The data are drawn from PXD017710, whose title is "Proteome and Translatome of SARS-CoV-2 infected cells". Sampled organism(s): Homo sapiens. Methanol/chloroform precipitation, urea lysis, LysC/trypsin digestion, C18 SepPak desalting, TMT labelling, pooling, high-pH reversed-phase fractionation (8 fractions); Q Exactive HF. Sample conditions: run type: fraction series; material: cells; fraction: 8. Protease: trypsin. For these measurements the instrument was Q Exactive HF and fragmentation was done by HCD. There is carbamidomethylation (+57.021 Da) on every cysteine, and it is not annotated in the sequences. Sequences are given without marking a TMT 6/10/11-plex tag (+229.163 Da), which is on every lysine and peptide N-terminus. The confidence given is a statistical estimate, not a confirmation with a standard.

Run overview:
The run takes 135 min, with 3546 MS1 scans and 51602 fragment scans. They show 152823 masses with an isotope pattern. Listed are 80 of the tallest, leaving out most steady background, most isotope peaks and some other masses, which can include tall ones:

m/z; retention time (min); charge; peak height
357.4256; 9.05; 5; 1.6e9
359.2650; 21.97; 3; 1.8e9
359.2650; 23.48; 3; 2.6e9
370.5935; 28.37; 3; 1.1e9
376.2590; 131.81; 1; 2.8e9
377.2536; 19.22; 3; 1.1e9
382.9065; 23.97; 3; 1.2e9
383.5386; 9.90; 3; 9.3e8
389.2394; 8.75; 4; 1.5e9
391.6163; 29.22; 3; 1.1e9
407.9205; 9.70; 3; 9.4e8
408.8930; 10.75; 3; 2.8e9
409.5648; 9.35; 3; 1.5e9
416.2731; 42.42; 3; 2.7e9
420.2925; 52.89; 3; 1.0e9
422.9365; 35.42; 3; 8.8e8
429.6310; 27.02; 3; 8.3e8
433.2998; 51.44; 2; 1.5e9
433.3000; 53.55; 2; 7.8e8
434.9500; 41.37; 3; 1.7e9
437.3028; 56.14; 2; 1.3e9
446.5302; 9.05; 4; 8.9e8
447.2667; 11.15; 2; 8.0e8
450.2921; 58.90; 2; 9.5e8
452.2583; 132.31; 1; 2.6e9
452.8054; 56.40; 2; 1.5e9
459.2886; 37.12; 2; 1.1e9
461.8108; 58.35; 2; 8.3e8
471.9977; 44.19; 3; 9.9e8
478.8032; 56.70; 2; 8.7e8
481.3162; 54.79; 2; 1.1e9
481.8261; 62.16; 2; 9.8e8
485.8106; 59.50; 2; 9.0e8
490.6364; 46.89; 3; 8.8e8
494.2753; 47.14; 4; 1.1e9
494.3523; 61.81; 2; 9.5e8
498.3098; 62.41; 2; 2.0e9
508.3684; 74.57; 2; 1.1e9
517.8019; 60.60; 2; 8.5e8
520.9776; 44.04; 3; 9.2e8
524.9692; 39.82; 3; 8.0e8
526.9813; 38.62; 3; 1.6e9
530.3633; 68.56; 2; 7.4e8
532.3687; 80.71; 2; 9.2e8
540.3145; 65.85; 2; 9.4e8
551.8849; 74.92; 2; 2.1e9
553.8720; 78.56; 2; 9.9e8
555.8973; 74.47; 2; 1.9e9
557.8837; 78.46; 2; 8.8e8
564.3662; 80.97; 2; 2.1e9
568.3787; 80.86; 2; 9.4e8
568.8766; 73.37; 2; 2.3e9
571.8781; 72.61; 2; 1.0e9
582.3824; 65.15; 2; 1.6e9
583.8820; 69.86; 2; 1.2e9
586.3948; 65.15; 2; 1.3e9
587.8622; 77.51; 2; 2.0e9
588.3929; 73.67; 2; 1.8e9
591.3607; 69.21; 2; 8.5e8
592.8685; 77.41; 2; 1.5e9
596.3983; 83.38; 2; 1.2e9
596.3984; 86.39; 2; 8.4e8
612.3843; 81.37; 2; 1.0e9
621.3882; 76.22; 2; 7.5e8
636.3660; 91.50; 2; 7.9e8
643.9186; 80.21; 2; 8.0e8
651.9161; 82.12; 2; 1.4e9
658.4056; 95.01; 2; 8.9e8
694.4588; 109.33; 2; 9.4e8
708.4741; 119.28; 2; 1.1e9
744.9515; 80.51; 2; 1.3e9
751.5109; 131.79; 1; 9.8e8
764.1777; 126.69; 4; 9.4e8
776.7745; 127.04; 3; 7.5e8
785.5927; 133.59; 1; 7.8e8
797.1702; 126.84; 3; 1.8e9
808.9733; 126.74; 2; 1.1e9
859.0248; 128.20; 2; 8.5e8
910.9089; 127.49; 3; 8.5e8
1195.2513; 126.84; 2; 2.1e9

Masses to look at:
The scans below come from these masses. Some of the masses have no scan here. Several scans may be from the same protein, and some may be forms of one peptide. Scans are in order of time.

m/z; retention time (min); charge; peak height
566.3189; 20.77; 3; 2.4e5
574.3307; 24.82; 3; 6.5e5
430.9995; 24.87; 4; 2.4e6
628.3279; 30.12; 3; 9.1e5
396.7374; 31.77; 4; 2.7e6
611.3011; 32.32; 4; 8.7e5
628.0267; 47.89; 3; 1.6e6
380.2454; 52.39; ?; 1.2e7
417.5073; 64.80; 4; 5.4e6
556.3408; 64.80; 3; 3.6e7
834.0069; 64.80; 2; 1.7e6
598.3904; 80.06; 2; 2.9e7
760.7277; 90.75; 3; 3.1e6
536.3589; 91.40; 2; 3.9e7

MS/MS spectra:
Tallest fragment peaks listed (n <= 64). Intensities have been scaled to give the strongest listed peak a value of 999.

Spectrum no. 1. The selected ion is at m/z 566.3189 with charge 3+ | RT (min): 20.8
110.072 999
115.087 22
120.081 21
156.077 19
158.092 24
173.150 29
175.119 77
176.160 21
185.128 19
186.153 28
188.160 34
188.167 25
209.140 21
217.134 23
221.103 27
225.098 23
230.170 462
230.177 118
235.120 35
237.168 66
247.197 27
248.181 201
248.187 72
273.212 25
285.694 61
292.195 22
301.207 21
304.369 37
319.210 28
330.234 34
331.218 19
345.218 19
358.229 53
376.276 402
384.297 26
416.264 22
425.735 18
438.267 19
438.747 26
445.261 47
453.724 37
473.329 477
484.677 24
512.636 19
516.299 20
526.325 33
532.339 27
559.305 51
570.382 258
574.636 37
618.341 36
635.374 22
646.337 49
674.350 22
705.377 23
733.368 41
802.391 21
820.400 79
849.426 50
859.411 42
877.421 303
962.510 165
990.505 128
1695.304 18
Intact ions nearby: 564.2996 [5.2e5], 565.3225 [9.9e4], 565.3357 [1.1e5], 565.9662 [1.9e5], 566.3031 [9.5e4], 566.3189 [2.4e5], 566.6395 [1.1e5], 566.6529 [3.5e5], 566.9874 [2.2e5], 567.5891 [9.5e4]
Matched peaks: y1 +K = 376.276, y2 +P = 473.329, y2++ = 237.168, y3 +P = 570.382, y3++ = 285.694, b1 +Q = 358.229, b2 +S = 445.261, b3 +N = 559.305, b4 +S = 646.337, b5 +S = 733.368, b6 +S = 820.400, b7 +G = 877.421, b8 +L = 990.505, b6-H2O = 802.391, b7-H2O = 859.411, a1 = 330.234, a4 = 618.341, a5 = 705.377, a7 = 849.426, a8 = 962.510, int(HP) = 235.120, imm H = 110.072, intact tag = 230.170
Likeliest peptide: QSNSSSGLHPPK (prob. 0.99)

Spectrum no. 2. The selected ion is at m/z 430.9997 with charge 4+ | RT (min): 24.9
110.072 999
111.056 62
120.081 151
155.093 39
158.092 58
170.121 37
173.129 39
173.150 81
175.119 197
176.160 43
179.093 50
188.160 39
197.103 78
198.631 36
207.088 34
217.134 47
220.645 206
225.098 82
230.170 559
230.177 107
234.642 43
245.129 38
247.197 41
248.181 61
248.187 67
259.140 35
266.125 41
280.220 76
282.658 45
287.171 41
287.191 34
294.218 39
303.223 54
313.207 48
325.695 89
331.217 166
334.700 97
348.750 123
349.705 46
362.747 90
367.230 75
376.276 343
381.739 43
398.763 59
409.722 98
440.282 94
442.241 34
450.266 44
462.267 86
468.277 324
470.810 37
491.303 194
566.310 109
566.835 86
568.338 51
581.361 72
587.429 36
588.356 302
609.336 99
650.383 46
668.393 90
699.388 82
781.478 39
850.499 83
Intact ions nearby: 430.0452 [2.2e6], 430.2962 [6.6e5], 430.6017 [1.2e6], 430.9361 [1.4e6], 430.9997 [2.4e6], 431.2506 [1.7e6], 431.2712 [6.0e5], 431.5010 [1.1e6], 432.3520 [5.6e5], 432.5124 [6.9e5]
Matched peaks: y1 +K = 376.276, y2 +D = 491.303, y3 +P = 588.356, b1 +T = 331.217, b2 +H = 468.277, b2++ = 234.642, b3 +L = 581.361, b4 +S = 668.393, b4++ = 334.700, b5 +L = 781.478, y4-NH3 = 699.388, y4-H2O++ = 349.705, b2-H2O = 450.266, b4-H2O = 650.383, b4-H2O++ = 325.695, b6-H2O = 850.499, a1 = 303.223, a2 = 440.282, int(SH-CO) = 197.103, int(SH-H2O) = 207.088, int(SH) = 225.098, int(HQ) = 266.125, imm H = 110.072, intact tag = 230.170
Likeliest peptide: THLSLSHQPDK (prob. 0.99)

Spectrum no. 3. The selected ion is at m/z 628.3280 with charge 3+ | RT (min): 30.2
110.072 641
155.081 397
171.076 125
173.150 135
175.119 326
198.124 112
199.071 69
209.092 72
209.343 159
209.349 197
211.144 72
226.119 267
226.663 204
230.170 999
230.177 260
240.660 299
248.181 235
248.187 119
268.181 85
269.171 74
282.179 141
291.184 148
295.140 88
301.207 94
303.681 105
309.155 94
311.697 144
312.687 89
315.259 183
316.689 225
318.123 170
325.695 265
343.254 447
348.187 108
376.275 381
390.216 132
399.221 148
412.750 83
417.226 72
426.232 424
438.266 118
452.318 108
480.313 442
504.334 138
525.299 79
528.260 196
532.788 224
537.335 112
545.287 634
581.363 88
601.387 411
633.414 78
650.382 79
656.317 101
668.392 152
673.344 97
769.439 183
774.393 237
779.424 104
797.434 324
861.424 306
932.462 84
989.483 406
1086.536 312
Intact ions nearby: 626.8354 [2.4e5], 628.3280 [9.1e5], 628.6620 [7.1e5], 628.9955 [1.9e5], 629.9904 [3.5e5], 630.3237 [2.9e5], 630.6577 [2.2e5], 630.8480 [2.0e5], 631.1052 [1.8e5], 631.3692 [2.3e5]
Matched peaks: y1 +R = 175.119, y4 +PLC = 545.287, y5 +Q = 673.344, y6 +T = 774.393, y7 +S = 861.424, y8 +A = 932.462, y9 +G = 989.483, y10 +P = 1086.536, b1 +L = 343.254, b2 +H = 480.313, b2++ = 240.660, b3 +T = 581.363, b3++ = 291.184, b4 +S = 668.392, b5 +E = 797.434, b5++ = 399.221, y2-NH3 = 318.123, y4-NH3 = 528.260, y5-NH3 = 656.317, b3-H2O++ = 282.179, b4-H2O = 650.382, b4-H2O++ = 325.695, b5-H2O = 779.424, b5-H2O++ = 390.216, a1 = 315.259, a2 = 452.318, a5 = 769.439, int(PG) = 155.081, int(QP-CO) = 198.124, int(PL) = 211.144, int(QP) = 226.119, imm H = 110.072, intact tag = 230.170
Likeliest peptide: LHTSEPGASTQPLCR (prob. 0.99)

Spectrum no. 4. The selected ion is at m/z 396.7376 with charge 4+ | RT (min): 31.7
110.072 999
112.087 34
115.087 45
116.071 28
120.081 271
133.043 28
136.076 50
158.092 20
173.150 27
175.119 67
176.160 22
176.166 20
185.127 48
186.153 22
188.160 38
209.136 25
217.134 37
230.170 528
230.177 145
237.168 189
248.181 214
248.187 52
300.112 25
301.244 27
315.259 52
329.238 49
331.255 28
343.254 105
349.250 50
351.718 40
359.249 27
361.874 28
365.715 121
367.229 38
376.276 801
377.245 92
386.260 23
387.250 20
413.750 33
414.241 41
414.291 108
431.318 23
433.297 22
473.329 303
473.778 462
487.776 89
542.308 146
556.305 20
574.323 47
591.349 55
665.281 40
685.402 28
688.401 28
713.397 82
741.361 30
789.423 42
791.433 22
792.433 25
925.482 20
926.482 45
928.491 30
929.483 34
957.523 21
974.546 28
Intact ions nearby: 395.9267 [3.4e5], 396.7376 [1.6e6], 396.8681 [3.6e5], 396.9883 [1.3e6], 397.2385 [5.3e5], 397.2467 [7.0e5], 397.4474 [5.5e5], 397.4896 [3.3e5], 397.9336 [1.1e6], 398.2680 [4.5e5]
Matched peaks: y1 +K = 376.276, y2 +P = 473.329, y2++ = 237.168, b1 +L = 343.254, b2 +A = 414.291, b3 +C = 574.323, b4++ +R = 365.715, b5++ +P = 414.241, b6 +F = 974.546, b6++ = 487.776, b7++ +H = 556.305, y1-NH3 = 359.249, b4-NH3 = 713.397, b6-NH3 = 957.523, a1 = 315.259, imm H = 110.072, imm R-NH3 = 112.087, imm F = 120.081, imm C(cam) = 133.043, intact tag = 230.170
Likeliest peptide: LACRPFHPK (prob. 0.99)

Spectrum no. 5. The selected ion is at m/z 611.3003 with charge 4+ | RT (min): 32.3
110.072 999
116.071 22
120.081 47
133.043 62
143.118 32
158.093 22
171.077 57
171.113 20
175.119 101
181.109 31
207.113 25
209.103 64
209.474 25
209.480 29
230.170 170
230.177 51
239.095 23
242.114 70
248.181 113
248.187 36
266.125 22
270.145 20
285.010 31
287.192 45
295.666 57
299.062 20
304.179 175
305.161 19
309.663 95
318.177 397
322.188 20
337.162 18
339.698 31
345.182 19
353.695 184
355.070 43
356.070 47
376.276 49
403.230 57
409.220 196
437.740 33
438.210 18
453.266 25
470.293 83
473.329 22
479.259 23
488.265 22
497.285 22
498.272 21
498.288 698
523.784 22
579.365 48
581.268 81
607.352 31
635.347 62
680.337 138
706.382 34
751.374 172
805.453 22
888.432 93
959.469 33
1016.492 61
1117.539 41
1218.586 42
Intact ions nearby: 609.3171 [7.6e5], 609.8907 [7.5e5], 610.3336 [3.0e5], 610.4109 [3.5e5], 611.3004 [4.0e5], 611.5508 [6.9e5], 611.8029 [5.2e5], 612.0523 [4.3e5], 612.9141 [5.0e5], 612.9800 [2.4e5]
Matched peaks: y1 +R = 175.119, y2 +F = 322.188, y3 +S = 409.220, y5 +GD = 581.268, y6 +V = 680.337, y7 +A = 751.374, y8 +H = 888.432, y9 +A = 959.469, y10 +G = 1016.492, y11 +T = 1117.539, y12 +T = 1218.586, b1 +G = 287.192, b3 +PN = 498.288, b4 +H = 635.347, b4++ = 318.177, b5 +A = 706.382, b5++ = 353.695, b6 +V = 805.453, b6++ = 403.230, y1-NH3 = 158.093, y2-H2O = 304.179, y2-NH3 = 305.161, b4-NH3++ = 309.663, b5-NH3++ = 345.182, b7-H2O++ = 437.740, b8-H2O++ = 488.265, b9-H2O++ = 523.784, a3 = 470.293, a4 = 607.352, int(AV-CO) = 143.118, int(AV) = 171.113, int(HA-CO) = 181.109, int(HA) = 209.103, int(GAH) = 266.125, int(GAHA) = 337.162, imm H = 110.072, imm F = 120.081, imm C(cam) = 133.043, intact tag = 230.170
Likeliest peptide: GPNHAVSTACTTGAHAVGDSFR (prob. 0.99)

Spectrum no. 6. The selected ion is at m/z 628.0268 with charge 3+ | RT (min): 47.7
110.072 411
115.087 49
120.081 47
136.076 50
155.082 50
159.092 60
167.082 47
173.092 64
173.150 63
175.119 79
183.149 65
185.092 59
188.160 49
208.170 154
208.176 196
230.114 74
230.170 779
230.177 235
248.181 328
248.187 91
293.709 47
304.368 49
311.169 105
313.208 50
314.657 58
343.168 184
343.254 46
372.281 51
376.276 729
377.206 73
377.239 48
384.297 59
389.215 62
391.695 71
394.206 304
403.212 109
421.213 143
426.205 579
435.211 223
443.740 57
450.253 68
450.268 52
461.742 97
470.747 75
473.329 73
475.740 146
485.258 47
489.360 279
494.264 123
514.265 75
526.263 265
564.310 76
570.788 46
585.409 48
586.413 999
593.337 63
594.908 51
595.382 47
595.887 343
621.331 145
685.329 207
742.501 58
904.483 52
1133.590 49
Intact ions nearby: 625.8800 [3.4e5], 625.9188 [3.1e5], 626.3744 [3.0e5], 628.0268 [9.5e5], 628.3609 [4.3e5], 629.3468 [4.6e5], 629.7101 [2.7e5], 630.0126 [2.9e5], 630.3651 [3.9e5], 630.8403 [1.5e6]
Matched peaks: y1 +K = 376.276, y2 +L = 489.360, y3 +P = 586.413, y3++ = 293.709, y5 +GV = 742.501, b1 +M[Oxidation] = 377.206, b2 +H = 514.265, b4++ +GG = 314.657, b5 +G = 685.329, b5++ = 343.168, b6++ +P = 391.695, b7++ +S = 435.211, b10++ +VTA = 570.788, b2-CH4SO = 450.268, b4-CH4SO = 564.310, b5-CH4SO = 621.331, b7-H2O++ = 426.205, b8-CH4SO = 904.483, b8-H2O++ = 475.740, b9-H2O++ = 526.263, b11-CH4SO = 1133.590, int(GP) = 155.082, int(PS-H2O) = 167.082, int(TA) = 173.092, int(PS) = 185.092, int(TAG) = 230.114, imm H = 110.072, intact tag = 230.170
Likeliest peptide: M[Oxidation]HGGGPSVTAGVPLK (prob. 0.99)

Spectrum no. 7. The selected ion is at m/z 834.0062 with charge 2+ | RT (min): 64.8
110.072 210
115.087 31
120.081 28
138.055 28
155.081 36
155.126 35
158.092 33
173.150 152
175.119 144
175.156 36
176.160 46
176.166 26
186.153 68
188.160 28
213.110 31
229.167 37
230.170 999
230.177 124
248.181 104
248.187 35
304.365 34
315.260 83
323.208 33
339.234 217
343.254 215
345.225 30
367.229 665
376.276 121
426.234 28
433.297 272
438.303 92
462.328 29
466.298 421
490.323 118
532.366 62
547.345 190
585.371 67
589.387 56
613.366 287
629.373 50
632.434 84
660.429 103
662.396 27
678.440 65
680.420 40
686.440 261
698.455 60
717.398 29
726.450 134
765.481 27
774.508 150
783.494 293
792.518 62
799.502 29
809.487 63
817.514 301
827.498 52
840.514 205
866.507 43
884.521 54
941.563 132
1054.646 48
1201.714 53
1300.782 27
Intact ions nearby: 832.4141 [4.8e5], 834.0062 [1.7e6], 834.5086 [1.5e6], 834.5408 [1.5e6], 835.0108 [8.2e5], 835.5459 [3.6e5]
Matched peaks: y1 +K = 376.276, y2 +G = 433.297, y3 +V = 532.366, y4 +G = 589.387, y5 +P = 686.440, y6 +P = 783.494, y7 +G = 840.514, y8 +T = 941.563, y9 +L = 1054.646, y10 +F = 1201.714, y11 +V = 1300.782, b1 +H = 367.229, b2 +V = 466.298, b3 +F = 613.366, b4 +L = 726.450, b5 +T = 827.498, b6 +G = 884.521, b5-H2O = 809.487, b6-H2O = 866.507, a1 = 339.234, a2 = 438.303, a3 = 585.371, a4 = 698.455, a5 = 799.502, int(GP) = 155.081, imm H = 110.072, imm F = 120.081, intact tag = 230.170
Likeliest peptide: HVFLTGPPGVGK (prob. 0.99)

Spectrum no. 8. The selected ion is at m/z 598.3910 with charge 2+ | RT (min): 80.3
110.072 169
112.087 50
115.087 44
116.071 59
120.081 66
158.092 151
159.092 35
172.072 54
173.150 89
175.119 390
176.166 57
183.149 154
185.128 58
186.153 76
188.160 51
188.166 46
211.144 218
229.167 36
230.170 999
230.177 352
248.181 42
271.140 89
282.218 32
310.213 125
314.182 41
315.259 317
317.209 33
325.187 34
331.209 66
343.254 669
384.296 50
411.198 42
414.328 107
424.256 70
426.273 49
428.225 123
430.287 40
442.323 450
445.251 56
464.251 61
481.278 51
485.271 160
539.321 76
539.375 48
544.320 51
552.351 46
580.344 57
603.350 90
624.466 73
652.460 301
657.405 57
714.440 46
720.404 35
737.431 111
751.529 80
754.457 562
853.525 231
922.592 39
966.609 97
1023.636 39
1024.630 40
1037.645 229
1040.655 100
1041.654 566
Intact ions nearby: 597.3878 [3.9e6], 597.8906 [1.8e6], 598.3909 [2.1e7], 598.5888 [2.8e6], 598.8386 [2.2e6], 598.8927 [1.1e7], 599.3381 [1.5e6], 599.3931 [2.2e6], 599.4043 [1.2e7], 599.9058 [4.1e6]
Matched peaks: y1 +R = 175.119, y3 +GV = 331.209, y4 +N = 445.251, y5 +V = 544.320, y6 +L = 657.405, y7 +P = 754.457, y8 +V = 853.525, b1 +L = 343.254, b2 +V = 442.323, b3 +P = 539.375, b4 +L = 652.460, b5 +V = 751.529, b7 +NG = 922.592, y1-NH3 = 158.092, y3-NH3 = 314.182, y4-NH3 = 428.225, y7-NH3 = 737.431, a1 = 315.259, a2 = 414.328, a4 = 624.466, int(NG) = 172.072, int(PL-CO) = 183.149, int(PL) = 211.144, int(VNG) = 271.140, int(VPL) = 310.213, int(PLVN) = 424.256, int(PLVNG) = 481.278, int(PLVNGV) = 580.344, imm R-NH3 = 112.087, intact tag = 230.170
Likeliest peptide: LVPLVNGVR (prob. 0.99)

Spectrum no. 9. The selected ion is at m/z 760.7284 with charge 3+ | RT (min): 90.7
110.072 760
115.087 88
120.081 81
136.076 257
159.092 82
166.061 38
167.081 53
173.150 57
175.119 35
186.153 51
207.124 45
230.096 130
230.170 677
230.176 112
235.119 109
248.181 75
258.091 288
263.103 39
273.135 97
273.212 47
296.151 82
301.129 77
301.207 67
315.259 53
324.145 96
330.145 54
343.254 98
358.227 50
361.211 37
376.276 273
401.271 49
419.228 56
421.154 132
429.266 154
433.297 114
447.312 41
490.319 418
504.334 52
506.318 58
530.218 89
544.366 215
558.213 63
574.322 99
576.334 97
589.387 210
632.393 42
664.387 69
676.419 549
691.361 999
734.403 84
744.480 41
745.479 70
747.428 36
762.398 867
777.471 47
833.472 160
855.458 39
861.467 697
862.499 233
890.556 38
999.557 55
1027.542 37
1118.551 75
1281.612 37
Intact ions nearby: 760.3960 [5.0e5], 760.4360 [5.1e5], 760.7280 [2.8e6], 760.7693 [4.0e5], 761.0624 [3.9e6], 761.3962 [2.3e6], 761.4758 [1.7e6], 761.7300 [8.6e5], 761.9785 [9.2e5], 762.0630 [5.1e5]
Matched peaks: y1 +K = 376.276, y2 +G = 433.297, y3 +G = 490.319, y4 +V = 589.387, y5 +S = 676.419, y6 +W = 862.499, y7 +H = 999.557, b1 +A = 301.207, b2 +G = 358.227, b3 +A = 429.266, b4 +F = 576.334, b5 +D = 691.361, b6 +A = 762.398, b7 +V = 861.467, b9 +PC = 1118.551, b10 +Y = 1281.612, a1 = 273.212, a3 = 401.271, a6 = 734.403, a7 = 833.472, int(PC-CO) = 230.096, int(PC) = 258.091, int(FD) = 263.103, int(YH-CO) = 273.135, int(HW-CO) = 296.151, int(YH) = 301.129, int(HW) = 324.145, int(PCY) = 421.154, int(PCYH) = 558.213, imm H = 110.072, imm F = 120.081, imm Y = 136.076, imm W = 159.092, intact tag = 230.170
Likeliest peptide: AGAFDAVPCYHWSVGGK (prob. 0.99)

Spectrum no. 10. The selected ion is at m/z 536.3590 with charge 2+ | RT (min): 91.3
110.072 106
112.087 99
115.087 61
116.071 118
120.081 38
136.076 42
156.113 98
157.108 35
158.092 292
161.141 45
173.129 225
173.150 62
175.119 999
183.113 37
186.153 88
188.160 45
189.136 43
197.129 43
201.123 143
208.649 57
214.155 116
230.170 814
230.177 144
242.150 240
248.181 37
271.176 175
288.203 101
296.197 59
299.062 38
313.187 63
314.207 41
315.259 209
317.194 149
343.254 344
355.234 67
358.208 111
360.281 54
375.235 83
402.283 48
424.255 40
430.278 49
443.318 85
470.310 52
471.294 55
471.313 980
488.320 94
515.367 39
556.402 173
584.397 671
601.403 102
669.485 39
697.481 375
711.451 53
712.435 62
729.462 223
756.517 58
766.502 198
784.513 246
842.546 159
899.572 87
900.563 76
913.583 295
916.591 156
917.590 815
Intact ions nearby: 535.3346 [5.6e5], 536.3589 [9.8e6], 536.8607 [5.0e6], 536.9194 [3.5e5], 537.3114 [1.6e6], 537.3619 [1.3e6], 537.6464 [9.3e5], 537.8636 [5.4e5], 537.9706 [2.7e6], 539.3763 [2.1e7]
Matched peaks: y1 +R = 175.119, y2 +L = 288.203, y3 +S = 375.235, y4 +L = 488.320, y5 +I = 601.403, y6 +Q = 729.462, b1 +L = 343.254, b2 +Q = 471.313, b3 +I = 584.397, b4 +L = 697.481, b5 +S = 784.513, y1-H2O = 157.108, y1-NH3 = 158.092, y2-NH3 = 271.176, y3-NH3 = 358.208, y4-H2O = 470.310, y4-NH3 = 471.294, y6-H2O = 711.451, y6-NH3 = 712.435, b5-H2O = 766.502, a1 = 315.259, a2 = 443.318, a3 = 556.402, a4 = 669.485, a5 = 756.517, int(LS-CO) = 173.129, int(LS-H2O) = 183.113, int(LS) = 201.123, int(QI-CO) = 214.155, int(QI) = 242.150, int(ILS-H2O) = 296.197, int(ILS) = 314.207, int(QIL) = 355.234, imm R-NH3 = 112.087, intact tag = 230.170
Likeliest peptide: LQILSLR (prob. 0.99)

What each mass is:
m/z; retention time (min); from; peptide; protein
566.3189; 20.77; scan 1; QSNSSSGLHPPK; DMXL1
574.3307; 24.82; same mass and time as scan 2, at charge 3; THLSLSHQPDK; MTHFD1L
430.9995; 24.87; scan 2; THLSLSHQPDK; MTHFD1L
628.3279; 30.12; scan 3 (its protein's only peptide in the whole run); LHTSEPGASTQPLCR; LRRC14 (rests on one peptide)
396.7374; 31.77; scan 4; LACRPFHPK; OXSM
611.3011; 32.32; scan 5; GPNHAVSTACTTGAHAVGDSFR; OXSM
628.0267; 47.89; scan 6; M[Oxidation]HGGGPSVTAGVPLK; MTHFD1L
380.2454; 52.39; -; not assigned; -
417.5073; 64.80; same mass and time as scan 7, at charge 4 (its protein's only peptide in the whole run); HVFLTGPPGVGK; NTPCR (rests on one peptide)
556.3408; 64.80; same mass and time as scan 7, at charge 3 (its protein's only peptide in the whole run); HVFLTGPPGVGK; NTPCR (rests on one peptide)
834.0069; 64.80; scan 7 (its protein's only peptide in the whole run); HVFLTGPPGVGK; NTPCR (rests on one peptide)
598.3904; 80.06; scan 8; LVPLVNGVR; MTHFD1L
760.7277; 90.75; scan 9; AGAFDAVPCYHWSVGGK; MTHFD1L
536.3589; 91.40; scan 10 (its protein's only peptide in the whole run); LQILSLR; RSU1 (rests on one peptide)

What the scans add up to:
- Scans 2, 6, 8 and 9: 4 peptides of Monofunctional C1-tetrahydrofolate synthase, mitochondrial (MTHFD1L, Q6UB35). These scans cover residues 522-530, 749-763, 820-836 and 910-920 of its 978 residues.
- Scans 4 and 5: 2 peptides of 3-oxoacyl-[acyl-carrier-protein] synthase, mitochondrial (OXSM, Q9NWU1). These scans cover residues 200-221 and 262-270 of its 459 residues.